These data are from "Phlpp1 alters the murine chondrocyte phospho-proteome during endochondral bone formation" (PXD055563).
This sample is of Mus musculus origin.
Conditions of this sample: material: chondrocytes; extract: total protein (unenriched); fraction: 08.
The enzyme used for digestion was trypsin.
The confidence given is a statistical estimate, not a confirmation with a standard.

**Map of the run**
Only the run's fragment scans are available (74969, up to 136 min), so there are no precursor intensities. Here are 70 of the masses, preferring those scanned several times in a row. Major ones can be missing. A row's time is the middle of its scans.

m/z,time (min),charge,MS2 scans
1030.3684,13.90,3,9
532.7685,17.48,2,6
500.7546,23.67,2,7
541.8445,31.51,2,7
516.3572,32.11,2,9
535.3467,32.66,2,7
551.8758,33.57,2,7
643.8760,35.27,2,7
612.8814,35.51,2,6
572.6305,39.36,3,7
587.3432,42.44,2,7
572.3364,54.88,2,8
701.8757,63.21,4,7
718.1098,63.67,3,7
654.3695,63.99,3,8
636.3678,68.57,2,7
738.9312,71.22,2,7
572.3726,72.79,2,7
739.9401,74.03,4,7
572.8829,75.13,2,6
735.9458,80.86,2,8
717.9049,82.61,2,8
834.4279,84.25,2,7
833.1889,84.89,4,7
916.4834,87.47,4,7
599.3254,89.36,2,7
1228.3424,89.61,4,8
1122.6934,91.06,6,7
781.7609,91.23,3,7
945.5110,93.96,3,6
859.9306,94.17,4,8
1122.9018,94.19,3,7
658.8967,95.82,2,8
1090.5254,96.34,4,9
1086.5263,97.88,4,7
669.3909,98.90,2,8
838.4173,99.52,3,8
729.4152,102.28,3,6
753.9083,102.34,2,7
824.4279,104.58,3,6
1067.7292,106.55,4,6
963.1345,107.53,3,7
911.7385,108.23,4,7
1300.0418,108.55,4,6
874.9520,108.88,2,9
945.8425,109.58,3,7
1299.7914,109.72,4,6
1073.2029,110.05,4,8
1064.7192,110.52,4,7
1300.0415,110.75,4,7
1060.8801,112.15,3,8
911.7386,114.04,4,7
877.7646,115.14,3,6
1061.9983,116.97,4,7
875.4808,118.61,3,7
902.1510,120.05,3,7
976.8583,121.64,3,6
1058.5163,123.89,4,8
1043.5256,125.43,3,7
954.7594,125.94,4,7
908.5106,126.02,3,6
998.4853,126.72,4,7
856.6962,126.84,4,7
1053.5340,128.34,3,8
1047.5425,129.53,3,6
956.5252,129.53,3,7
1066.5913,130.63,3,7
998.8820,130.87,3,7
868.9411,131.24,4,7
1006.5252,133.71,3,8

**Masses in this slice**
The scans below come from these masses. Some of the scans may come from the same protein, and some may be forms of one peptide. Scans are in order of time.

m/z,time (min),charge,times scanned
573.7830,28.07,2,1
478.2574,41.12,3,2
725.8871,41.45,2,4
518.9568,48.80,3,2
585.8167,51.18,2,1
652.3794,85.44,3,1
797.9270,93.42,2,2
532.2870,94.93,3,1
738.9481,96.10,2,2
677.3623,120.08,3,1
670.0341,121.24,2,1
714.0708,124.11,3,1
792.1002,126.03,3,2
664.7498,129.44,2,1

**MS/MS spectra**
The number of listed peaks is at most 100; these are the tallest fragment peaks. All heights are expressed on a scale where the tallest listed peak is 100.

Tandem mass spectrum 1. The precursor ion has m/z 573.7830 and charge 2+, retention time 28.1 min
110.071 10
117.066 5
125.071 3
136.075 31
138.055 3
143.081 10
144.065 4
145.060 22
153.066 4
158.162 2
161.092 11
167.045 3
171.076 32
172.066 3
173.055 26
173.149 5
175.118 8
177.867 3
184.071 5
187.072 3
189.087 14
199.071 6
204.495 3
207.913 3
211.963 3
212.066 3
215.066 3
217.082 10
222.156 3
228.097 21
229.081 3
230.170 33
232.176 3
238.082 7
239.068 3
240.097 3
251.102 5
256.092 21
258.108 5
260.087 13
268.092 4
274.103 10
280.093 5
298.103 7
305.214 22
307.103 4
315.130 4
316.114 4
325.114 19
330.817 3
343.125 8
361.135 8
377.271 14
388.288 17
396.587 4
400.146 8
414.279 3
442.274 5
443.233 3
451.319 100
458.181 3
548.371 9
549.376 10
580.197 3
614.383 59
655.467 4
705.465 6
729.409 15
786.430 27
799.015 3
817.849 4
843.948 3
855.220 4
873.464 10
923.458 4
Fragment ions:
mz,ion
451.32,y1 +K[TMTpro]
614.38,y2 +Y
729.41,y3 +D
786.43,y4 +G
873.46,y5 +S
173.06,b2 +GD
274.10,b3 +T
361.14,b4 +S
256.09,b3-H2O
343.13,b4-H2O
400.15,b5-H2O
145.06,a2
161.09,internal TS-CO
171.08,internal TS-H2O
189.09,internal TS
199.07,internal DT-H2O
217.08,internal DT
260.09,internal SGD
136.08,Imm-Y
305.21,tag ion
Plausible peptides: {"GDTSGDYK[TMTpro]": "99%"}
From: Annexin A5 (Anxa5, P48036)

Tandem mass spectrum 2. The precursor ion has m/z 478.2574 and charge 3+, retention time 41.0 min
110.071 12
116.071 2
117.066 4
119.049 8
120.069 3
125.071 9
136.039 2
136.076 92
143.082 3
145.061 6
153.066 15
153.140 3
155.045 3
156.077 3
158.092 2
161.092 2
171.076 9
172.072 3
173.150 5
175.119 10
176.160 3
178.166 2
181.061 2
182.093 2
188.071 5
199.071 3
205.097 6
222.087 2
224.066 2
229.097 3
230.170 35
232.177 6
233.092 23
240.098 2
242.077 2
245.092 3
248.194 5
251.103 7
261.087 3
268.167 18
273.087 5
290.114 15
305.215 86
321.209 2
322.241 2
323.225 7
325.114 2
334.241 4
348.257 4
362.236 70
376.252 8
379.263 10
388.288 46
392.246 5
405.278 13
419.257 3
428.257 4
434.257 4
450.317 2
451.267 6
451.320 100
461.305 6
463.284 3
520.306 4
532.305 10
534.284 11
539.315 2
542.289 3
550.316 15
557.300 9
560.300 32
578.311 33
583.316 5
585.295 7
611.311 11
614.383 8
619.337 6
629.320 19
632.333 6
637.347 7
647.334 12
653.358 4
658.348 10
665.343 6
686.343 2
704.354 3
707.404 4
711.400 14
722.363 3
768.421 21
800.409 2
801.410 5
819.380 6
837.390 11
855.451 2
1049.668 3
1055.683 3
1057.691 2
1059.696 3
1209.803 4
Fragment ions:
mz,ion
451.32,y1 +K[TMTpro]
614.38,y2 +Y
711.40,y3 +D[Dehydrated]
768.42,y4 +G
855.45,y5 +S
362.24,b1 +[TMTpro]-G
578.31,b3 +DT
665.34,b4 +S
722.36,b5 +G
819.38,b6 +D[Dehydrated]
560.30,b3-H2O
647.33,b4-H2O
704.35,b5-H2O
334.24,a1
550.32,a3
637.35,a4
117.07,internal SG-CO
145.06,internal SG
155.05,internal GD[Dehydrated]
224.07,internal SGD[Dehydrated]-H2O
233.09,internal D[Dehydrated]Y-CO
242.08,internal SGD[Dehydrated]
261.09,internal D[Dehydrated]Y
136.08,Imm-Y
305.22,tag ion
Plausible peptides: {"[TMTpro]-GDTSGD[Dehydrated]YK[TMTpro]": "80%"}
From: Annexin A5 (Anxa5, P48036), if the peptide is right

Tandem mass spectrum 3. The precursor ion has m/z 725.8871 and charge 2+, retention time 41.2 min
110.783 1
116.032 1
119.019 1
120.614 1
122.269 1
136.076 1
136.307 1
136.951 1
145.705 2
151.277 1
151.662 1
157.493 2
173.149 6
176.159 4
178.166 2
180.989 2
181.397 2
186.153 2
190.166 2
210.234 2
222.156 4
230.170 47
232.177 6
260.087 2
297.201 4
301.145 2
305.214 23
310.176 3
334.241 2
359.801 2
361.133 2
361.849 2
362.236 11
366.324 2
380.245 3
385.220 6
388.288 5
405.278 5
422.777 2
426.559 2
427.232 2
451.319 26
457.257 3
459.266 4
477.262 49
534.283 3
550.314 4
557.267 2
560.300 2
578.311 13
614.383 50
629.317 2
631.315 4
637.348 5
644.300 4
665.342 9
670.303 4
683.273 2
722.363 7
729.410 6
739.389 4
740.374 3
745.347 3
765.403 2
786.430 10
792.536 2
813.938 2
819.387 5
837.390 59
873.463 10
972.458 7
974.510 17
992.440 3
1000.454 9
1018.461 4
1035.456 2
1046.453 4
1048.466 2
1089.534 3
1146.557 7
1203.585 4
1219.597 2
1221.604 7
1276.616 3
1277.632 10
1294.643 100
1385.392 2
Against scan 1, this peptide measures about 304.21 Da heavier. The peaks in common include scan 1's y1, y2, y3, y4 and y5. Shifted by that mass: scan 1's b2 to 477.26, b3 to 578.31, b4 to 665.34.
Fragment ions:
mz,ion
451.32,y1 +K[TMTpro]
614.38,y2 +Y
729.41,y3 +D
786.43,y4 +G
873.46,y5 +S
974.51,y6 +T
1089.53,y7 +D
362.24,b1 +[TMTpro]-G
477.26,b2 +D
578.31,b3 +T
665.34,b4 +S
722.36,b5 +G
837.39,b6 +D
1000.45,b7 +Y
560.30,b3-H2O
819.39,b6-H2O
334.24,a1
550.31,a3
637.35,a4
972.46,a7
260.09,internal SGD
361.13,internal DTSG
136.08,Imm-Y
305.21,tag ion
Plausible peptides: {"[TMTpro]-GDTSGDYK[TMTpro]": "99%"}
From: Annexin A5 (Anxa5, P48036)

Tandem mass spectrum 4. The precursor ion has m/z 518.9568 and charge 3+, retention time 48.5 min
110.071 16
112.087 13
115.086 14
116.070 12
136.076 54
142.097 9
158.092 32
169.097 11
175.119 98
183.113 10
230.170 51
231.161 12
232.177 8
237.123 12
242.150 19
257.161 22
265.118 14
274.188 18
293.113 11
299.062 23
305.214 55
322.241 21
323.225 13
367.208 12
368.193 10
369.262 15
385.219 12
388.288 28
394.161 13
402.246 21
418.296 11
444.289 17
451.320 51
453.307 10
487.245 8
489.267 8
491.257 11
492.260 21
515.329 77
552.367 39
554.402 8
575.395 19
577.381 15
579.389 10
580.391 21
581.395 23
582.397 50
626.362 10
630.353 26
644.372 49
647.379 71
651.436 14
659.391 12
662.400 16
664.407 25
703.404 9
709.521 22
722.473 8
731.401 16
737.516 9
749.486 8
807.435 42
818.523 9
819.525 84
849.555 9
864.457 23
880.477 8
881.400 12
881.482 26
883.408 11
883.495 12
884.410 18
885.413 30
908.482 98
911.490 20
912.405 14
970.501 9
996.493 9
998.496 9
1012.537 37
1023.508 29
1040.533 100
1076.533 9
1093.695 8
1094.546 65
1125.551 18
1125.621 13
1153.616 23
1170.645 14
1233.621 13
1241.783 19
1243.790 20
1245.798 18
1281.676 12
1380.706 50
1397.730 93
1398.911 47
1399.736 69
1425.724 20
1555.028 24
Fragment ions:
mz,ion
175.12,y1 +R
274.19,y2 +V
402.25,y3 +Q
515.33,y4 +L
644.37,y5 +E
807.44,y6 +Y
908.48,y7 +T
1023.51,y8 +D
1094.55,y9 +A
231.16,b1++ +[TMTpro]-R
647.38,b3 +AD
911.49,b5 +TY
1040.53,b6 +E
1153.62,b7 +L
1281.68,b8 +Q
158.09,y1-NH3
257.16,y2-NH3
385.22,y3-NH3
626.36,y5-H2O
1076.53,y9-H2O
630.35,b3-NH3
731.40,b4-NH3
883.50,a5
1012.54,a6
1125.62,a7
394.16,internal TYE
112.09,Imm-R-NH3
136.08,Imm-Y
305.21,tag ion
Plausible peptides: {"[TMTpro]-RADTYELQVR": "99%"}
From: Dolichyl-diphosphooligosaccharide--protein glycosyltransferase subunit MAGT1 (Magt1, Q9CQY5)

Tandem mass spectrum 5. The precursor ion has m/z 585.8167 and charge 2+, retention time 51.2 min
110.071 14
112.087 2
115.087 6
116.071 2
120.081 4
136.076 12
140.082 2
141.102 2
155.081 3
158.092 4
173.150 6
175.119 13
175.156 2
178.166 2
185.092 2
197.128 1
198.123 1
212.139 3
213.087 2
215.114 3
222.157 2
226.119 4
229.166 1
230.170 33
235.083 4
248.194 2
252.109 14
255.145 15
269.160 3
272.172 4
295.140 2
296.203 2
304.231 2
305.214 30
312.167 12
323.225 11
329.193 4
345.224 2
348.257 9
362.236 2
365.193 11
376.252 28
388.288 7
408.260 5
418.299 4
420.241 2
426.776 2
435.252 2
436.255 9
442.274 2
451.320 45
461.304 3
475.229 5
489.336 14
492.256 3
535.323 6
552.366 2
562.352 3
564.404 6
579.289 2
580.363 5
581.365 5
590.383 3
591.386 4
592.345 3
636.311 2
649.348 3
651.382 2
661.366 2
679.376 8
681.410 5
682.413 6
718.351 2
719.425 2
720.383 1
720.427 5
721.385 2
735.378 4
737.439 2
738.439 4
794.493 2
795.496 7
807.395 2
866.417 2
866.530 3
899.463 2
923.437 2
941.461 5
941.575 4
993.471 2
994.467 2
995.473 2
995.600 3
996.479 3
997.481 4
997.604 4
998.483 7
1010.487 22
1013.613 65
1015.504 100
Fragment ions:
mz,ion
175.12,y1 +R
272.17,y2 +P
329.19,y3 +G
492.26,y4 +Y
579.29,y5 +S
636.31,y6 +G
735.38,y7 +V
436.26,b1 +[TMTpro]-M
535.32,b2 +V
592.35,b3 +G
679.38,b4 +S
899.46,b6 +YG
158.09,y1-NH3
255.15,y2-NH3
312.17,y3-NH3
475.23,y4-NH3
718.35,y7-NH3
661.37,b4-H2O
408.26,a1
651.38,a4
112.09,Imm-R-NH3
136.08,Imm-Y
305.21,tag ion
Plausible peptides: {"[TMTpro]-MVGSYGPR": "99%"}
From: Rho GDP-dissociation inhibitor 1 (Arhgdia, Q99PT1) (or a close relative)

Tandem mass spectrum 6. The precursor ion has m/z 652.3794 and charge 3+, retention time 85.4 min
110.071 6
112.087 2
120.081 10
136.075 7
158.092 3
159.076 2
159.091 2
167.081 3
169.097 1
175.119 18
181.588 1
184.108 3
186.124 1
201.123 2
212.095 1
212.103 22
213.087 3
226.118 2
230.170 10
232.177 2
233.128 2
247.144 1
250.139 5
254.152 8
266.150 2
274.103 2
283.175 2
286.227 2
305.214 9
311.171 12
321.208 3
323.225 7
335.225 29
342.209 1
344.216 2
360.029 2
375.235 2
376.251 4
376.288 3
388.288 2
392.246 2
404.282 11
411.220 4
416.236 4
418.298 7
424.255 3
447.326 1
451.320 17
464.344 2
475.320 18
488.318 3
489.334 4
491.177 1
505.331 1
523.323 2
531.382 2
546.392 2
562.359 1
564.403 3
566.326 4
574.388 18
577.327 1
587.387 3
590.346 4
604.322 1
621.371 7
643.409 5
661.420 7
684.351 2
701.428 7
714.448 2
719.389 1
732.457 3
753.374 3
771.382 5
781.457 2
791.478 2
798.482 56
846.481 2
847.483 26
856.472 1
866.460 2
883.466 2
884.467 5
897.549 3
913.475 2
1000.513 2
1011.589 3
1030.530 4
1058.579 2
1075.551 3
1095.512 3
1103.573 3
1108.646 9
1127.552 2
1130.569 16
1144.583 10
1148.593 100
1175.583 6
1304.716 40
Fragment ions:
mz,ion
175.12,y1 +R
375.24,y3 +VT
488.32,y4 +I
587.39,y5 +V
701.43,y6 +N
798.48,y7 +P
897.55,y8 +V
1011.59,y9 +N
1108.65,y10 +P
404.28,b1 +[TMTpro]-V
475.32,b2 +A
574.39,b3 +V
661.42,b4 +S
732.46,b5 +A
847.48,b6 +D
1058.58,b8 +PN
158.09,y1-NH3
781.46,y7-NH3
643.41,b4-H2O
714.45,b5-H2O
376.29,a1
447.33,a2
546.39,a3
274.10,internal SAD
311.17,internal PNV
424.26,internal PNVI
523.32,internal PNVIV
112.09,Imm-R-NH3
305.21,tag ion
Plausible peptides: {"[TMTpro]-VAVSADPNVPNVIVTR": "99%"}
From: Rho GDP-dissociation inhibitor 1 (Arhgdia, Q99PT1)
Looks chimeric with: [TMTpro]-SYESLFVR (2+), giving y5 621.37, b3 684.35, b4 771.38, b5 884.47, y7 913.48

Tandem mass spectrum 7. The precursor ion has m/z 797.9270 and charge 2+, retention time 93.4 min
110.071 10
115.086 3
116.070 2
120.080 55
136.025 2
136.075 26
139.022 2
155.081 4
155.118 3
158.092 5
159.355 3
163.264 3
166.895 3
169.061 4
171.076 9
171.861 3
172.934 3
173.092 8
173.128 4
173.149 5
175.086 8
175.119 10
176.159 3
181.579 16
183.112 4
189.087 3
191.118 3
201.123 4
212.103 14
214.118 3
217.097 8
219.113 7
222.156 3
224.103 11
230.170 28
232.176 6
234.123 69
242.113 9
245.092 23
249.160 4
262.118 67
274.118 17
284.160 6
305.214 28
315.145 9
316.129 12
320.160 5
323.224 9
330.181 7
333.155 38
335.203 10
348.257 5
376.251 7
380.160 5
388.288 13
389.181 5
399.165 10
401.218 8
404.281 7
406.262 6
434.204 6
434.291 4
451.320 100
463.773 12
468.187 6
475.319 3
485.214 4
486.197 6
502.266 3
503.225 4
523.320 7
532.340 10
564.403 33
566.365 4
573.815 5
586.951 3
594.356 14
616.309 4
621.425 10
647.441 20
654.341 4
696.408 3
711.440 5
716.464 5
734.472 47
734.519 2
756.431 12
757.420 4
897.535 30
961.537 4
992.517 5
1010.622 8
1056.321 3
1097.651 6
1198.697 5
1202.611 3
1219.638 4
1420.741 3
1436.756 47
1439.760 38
Fragment ions:
mz,ion
451.32,y1 +K[TMTpro]
564.40,y2 +I
711.44,y3 +M[Oxidation]
961.54,y5 +YS
262.12,b2 +NF
333.16,b3 +A
434.20,b4 +T
434.29,y1-NH3
647.44,y3-CH4SO
734.47,y4-CH4SO
897.54,y5-CH4SO
1010.62,y6-CH4SO
1097.65,y7-CH4SO
1198.70,y8-CH4SO
245.09,b2-NH3
315.15,b3-H2O
316.13,b3-NH3
503.23,b5-H2O
616.31,b6-H2O
234.12,a2
320.16,internal FAT
120.08,Imm-F
136.08,Imm-Y
305.21,tag ion
Plausible peptides: {"NFATSLYSM[Oxidation]IK[TMTpro]": "99%"}
From: Annexin A5 (Anxa5, P48036)

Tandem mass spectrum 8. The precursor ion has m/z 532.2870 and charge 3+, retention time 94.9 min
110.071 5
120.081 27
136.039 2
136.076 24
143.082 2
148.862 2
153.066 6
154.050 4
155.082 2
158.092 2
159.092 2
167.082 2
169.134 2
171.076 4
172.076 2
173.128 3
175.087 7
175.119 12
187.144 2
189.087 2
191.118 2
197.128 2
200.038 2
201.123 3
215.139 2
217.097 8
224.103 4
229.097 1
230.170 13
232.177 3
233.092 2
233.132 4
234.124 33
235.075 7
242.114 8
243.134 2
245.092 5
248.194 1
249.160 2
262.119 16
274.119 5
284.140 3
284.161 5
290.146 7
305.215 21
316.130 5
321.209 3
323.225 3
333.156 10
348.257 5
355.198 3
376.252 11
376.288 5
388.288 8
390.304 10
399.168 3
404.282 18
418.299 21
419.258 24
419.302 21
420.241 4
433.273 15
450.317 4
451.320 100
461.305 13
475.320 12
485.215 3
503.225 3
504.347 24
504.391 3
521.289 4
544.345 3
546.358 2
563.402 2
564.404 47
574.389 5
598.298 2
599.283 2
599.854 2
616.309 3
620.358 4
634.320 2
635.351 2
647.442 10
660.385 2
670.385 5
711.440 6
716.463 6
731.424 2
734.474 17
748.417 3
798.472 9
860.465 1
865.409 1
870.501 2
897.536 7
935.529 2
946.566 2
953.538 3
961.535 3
The same neutral mass as scan 7, in a different charge state, but 2 min later. The peaks in common include scan 7's b2, b3, y1, y2, y3 and y5.
Fragment ions:
mz,ion
451.32,y1 +K[TMTpro]
564.40,y2 +I
711.44,y3 +M[Oxidation]
798.47,y4 +S
961.54,y5 +Y
262.12,b2 +NF
333.16,b3 +A
634.32,b6 +TSL
647.44,y3-CH4SO
734.47,y4-CH4SO
897.54,y5-CH4SO
245.09,b2-NH3
316.13,b3-NH3
503.23,b5-H2O
616.31,b6-H2O
234.12,a2
120.08,Imm-F
136.08,Imm-Y
305.22,tag ion
Plausible peptides: {"NFATSLYSM[Oxidation]IK[TMTpro]": "99%"}
From: Annexin A5 (Anxa5, P48036)

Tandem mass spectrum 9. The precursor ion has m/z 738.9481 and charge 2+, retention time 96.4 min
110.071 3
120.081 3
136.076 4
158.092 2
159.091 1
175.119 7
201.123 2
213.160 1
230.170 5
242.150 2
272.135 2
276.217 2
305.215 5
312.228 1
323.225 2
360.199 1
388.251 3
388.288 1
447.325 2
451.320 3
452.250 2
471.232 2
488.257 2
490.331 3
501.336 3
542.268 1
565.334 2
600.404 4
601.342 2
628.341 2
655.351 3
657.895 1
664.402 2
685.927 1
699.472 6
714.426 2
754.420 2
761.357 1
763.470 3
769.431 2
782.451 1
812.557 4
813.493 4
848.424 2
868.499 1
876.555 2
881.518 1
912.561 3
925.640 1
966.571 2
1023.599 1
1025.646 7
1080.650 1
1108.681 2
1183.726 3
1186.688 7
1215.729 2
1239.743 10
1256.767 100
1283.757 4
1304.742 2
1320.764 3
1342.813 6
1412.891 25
Fragment ions:
mz,ion
175.12,y1 +R
360.20,y3 +AN
488.26,y4 +Q
601.34,y5 +L
714.43,y6 +L
813.49,y7 +V
912.56,y8 +V
1025.65,y9 +L
452.25,b1 +[TMTpro]-M[Oxidation]
565.33,b2 +L
664.40,b3 +V
763.47,b4 +V
876.56,b5 +L
158.09,y1-NH3
272.14,y2-NH3
471.23,y4-NH3
501.34,b2-CH4SO
600.40,b3-CH4SO
699.47,b4-CH4SO
812.56,b5-CH4SO
925.64,b6-CH4SO
305.22,tag ion
Plausible peptides: {"[TMTpro]-M[Oxidation]LVVLLQANR": "90%"}
From: Annexin A5 (Anxa5, P48036)

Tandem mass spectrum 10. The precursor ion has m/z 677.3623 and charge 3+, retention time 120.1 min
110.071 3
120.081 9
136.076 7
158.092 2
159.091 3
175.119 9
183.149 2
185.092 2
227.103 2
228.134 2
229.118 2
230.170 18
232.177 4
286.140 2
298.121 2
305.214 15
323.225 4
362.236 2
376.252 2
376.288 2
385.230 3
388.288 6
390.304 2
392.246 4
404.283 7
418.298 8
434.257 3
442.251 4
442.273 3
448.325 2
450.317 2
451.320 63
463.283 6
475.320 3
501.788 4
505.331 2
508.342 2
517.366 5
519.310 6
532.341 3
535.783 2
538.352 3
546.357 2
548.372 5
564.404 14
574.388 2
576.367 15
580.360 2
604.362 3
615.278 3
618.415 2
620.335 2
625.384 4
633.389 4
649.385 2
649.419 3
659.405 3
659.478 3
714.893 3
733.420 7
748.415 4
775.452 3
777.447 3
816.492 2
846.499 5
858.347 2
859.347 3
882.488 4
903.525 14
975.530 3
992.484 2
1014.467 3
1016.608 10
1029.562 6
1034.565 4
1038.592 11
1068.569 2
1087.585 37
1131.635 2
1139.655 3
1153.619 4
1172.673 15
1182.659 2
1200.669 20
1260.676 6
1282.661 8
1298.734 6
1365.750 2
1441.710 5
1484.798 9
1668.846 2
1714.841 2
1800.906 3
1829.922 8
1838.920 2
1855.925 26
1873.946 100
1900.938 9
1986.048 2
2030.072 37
Fragment ions:
mz,ion
175.12,y1 +R
816.49,y7
1016.61,y9 +SI
1153.62,y10 +D[Cation:Na]
1282.66,y11 +E
1668.85,y15
362.24,b1 +[TMTpro]-G
475.32,b2 +L
532.34,b3 +G
633.39,b4 +T
748.42,b5 +D
1014.47,b7 +ED[Cation:Na]
1441.71,b11
158.09,y1-NH3
1838.92,b15-NH3
2030.07,parent
305.21,tag ion
Plausible peptides: {"[TMTpro]-GLGTDEDSILNLLTSR and a sodium ion in place of a proton (+21.982 Da), position not fixed by the fragments": "40%"}
From: Annexin A5 (Anxa5, P48036), if the peptide is right

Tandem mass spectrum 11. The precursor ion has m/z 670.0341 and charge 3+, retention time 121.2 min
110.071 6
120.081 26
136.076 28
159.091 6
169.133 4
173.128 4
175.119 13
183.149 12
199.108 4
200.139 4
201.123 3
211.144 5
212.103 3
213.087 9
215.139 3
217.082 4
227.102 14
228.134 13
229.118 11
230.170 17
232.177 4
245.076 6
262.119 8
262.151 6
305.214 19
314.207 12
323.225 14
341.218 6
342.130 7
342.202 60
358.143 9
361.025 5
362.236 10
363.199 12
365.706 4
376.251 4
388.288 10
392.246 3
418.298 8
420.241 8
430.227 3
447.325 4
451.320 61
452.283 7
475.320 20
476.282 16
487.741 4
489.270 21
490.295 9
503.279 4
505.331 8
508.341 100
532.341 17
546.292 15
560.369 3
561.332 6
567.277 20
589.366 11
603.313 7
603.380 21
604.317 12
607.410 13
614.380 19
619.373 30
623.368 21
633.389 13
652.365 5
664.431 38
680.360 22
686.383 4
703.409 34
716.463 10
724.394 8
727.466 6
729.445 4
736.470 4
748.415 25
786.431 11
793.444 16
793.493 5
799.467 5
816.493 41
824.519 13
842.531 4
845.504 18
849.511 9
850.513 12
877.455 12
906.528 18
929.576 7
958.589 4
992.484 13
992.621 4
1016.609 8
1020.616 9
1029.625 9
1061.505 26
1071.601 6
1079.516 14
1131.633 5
Fragment ions:
mz,ion
175.12,y1 +R
262.15,y2 +S
363.20,y3 +T
476.28,y4 +L
589.37,y5 +L
703.41,y6 +N
816.49,y7 +L
929.58,y8 +I
1016.61,y9 +S
1131.63,y10 +D
362.24,b1 +[TMTpro]-G
475.32,b2 +L
532.34,b3 +G
633.39,b4 +T
748.42,b5 +D
877.46,b6 +E
992.48,b7 +D
1079.52,b8 +S
686.38,y6-NH3
799.47,y7-NH3
1061.51,b8-H2O
447.33,a2
314.21,internal SIL
341.22,internal ILN
305.21,tag ion
Plausible peptides: {"[TMTpro]-GLGTDEDSILNLLTSR": "99%"}
From: Annexin A5 (Anxa5, P48036)

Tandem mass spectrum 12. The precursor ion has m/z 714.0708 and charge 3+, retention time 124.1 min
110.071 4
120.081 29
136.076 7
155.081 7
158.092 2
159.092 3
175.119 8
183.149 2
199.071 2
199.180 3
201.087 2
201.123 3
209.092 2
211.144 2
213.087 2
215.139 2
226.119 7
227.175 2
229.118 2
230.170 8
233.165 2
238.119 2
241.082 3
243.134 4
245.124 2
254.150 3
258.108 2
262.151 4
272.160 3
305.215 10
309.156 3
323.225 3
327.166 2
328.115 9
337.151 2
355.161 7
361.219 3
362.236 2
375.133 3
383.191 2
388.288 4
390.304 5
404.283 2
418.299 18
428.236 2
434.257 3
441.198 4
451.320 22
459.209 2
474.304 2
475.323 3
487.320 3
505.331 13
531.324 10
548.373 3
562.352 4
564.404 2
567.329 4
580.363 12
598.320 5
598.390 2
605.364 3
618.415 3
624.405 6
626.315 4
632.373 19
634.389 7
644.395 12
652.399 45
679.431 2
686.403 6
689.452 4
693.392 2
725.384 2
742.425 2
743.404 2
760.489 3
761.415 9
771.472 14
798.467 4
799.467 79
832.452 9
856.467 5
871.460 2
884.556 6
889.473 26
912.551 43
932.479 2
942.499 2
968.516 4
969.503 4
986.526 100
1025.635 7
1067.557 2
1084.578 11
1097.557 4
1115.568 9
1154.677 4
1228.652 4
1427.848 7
Fragment ions:
mz,ion
175.12,y1 +R
262.15,y2 +S
361.22,y3 +V
474.30,y4 +L
531.32,y5 +G
632.37,y6 +T
761.42,y7 +E
832.45,y8 +A
889.47,y9 +G
986.53,y10 +P
1115.57,y11 +E
1228.65,y12 +L
418.30,b1 +[TMTpro]-L
505.33,b2 +S
652.40,b3 +F
799.47,b4 +F
912.55,b5 +L
1025.64,b6 +L
1154.68,b7 +E
158.09,y1-NH3
245.12,y2-NH3
743.40,y7-H2O
871.46,y9-H2O
968.52,y10-H2O
969.50,y10-NH3
1097.56,y11-H2O
487.32,b2-H2O
634.39,b3-H2O
390.30,a1
624.41,a3
771.47,a4
884.56,a5
155.08,internal PG
199.18,internal LL-CO
201.09,internal AE
215.14,internal LE-CO
226.12,internal PGA
227.18,internal LL
243.13,internal LE
254.15,internal TGL-H2O
258.11,internal GAE
272.16,internal TGL
355.16,internal EPGA
120.08,Imm-F
305.22,tag ion
Plausible peptides: {"[TMTpro]-LSFFLLEPGAETGLVSR": "99%"}
From: Protocadherin gamma-C3 (Pcdhgc3, Q91XX1)

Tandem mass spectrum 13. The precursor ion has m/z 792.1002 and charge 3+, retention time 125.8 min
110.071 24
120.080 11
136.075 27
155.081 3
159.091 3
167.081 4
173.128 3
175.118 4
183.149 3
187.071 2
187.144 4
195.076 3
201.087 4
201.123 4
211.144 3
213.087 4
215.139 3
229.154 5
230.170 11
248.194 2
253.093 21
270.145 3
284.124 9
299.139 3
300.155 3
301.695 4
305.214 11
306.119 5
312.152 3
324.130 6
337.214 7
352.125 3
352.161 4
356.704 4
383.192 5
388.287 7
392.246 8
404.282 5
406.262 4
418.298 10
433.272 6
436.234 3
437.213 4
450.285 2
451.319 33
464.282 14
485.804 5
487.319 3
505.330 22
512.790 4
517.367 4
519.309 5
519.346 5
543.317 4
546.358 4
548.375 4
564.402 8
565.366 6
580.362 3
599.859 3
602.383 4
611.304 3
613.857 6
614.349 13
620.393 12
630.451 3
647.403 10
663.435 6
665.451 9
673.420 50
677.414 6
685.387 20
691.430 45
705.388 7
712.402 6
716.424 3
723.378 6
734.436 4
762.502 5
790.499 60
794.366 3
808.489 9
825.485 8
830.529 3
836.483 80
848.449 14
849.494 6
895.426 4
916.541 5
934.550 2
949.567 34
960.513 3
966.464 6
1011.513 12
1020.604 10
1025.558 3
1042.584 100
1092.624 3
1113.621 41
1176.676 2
Fragment ions:
mz,ion
451.32,y1 +K[TMTpro]
614.35,y2 +M[Dioxidation]
685.39,y3 +A
848.45,y4 +Y
1011.51,y5 +Y
392.25,b1 +[TMTpro]-S
505.33,b2 +I
602.38,b3 +P
673.42,b4 +A
836.48,b5 +Y
949.57,b6 +L
1020.60,b7 +A
487.32,b2-H2O
808.49,a5
136.08,Imm-Y
305.21,tag ion
Plausible peptides: {"[TMTpro]-SIPAYLAETLYYAM[Dioxidation]K[TMTpro]": "90%"}
From: Annexin A5 (Anxa5, P48036)

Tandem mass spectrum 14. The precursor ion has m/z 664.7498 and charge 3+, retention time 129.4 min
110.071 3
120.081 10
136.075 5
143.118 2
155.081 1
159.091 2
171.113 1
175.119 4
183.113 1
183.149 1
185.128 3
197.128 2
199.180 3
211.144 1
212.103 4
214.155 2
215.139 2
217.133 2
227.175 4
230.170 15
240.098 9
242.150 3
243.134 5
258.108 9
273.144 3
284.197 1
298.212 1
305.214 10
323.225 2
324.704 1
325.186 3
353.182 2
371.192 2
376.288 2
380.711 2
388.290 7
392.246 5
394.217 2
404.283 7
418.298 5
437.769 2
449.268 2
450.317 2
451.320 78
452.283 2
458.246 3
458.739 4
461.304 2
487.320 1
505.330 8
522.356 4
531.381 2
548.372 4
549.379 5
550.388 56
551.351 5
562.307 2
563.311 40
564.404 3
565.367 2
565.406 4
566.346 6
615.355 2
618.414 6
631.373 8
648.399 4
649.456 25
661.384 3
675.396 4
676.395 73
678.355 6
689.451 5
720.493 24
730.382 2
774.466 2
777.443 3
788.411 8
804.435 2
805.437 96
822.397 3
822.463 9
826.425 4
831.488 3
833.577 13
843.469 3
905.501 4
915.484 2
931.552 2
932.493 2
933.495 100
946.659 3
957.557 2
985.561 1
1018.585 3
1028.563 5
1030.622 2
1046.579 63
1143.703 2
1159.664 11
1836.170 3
Fragment ions:
mz,ion
451.32,y1 +K[TMTpro]
550.39,y2 +V
649.46,y3 +V
720.49,y4 +A
833.58,y5 +L
946.66,y6 +L
392.25,b1 +[TMTpro]-S
449.27,b2 +G
563.31,b3 +N
676.40,b4 +L
805.44,b5 +E
933.50,b6 +Q
1046.58,b7 +L
1159.66,b8 +L
788.41,b5-NH3
915.48,b6-H2O
1028.56,b7-H2O
648.40,a4
777.44,a5
905.50,a6
1018.59,a7
143.12,internal AV-CO
171.11,internal AV
185.13,internal LA
199.18,internal LL-CO
214.16,internal QL-CO
215.14,internal LE-CO
227.18,internal LL
240.10,internal EQ-H2O
242.15,internal QL
243.13,internal LE
258.11,internal EQ
284.20,internal LAV
298.21,internal LLA
353.18,internal LEQ-H2O
371.19,internal LEQ
305.21,tag ion
Plausible peptides: {"[TMTpro]-SGNLEQLLLAVVK[TMTpro]": "99%"}
From: Annexin A5 (Anxa5, P48036)

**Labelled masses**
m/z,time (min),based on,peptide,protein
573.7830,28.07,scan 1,GDTSGDYK[TMTpro],Anxa5
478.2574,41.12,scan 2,[TMTpro]-GDTSGD[Dehydrated]YK[TMTpro] (uncertain),"Anxa5, if the peptide is right"
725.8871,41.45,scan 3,[TMTpro]-GDTSGDYK[TMTpro],Anxa5
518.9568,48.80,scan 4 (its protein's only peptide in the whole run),[TMTpro]-RADTYELQVR,Magt1 (rests on one peptide)
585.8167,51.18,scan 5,[TMTpro]-MVGSYGPR,Arhgdia (or a close relative)
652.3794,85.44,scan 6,[TMTpro]-VAVSADPNVPNVIVTR,Arhgdia
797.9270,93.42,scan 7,NFATSLYSM[Oxidation]IK[TMTpro],Anxa5
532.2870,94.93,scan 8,NFATSLYSM[Oxidation]IK[TMTpro],Anxa5
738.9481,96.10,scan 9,[TMTpro]-M[Oxidation]LVVLLQANR,Anxa5
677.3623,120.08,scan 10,[TMTpro]-GLGTDEDSILNLLTSR + a sodium ion in place of a proton (+21.982 Da) (site open) (only a guess),"Anxa5, if the peptide is right"
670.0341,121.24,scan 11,[TMTpro]-GLGTDEDSILNLLTSR,Anxa5
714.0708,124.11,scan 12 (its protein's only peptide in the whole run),[TMTpro]-LSFFLLEPGAETGLVSR,Pcdhgc3 (rests on one peptide)
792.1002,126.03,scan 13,[TMTpro]-SIPAYLAETLYYAM[Dioxidation]K[TMTpro],Anxa5
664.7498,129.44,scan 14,[TMTpro]-SGNLEQLLLAVVK[TMTpro],Anxa5

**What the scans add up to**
- Scans 1, 3, 7, 8, 9, 11, 13 and 14: 6 peptides of Annexin A5 (Anxa5, P48036). These scans cover residues 28-43, 150-159, 228-240, 244-258 and 289-307 of its 319 residues. Scans 2 and 10 may belong here too.
- Scans 5 and 6: 2 peptides of Rho GDP-dissociation inhibitor 1 (Arhgdia, Q99PT1). These scans cover residues 59-74 and 145-152 of its 204 residues. 1 of the peptides could also come from a close relative.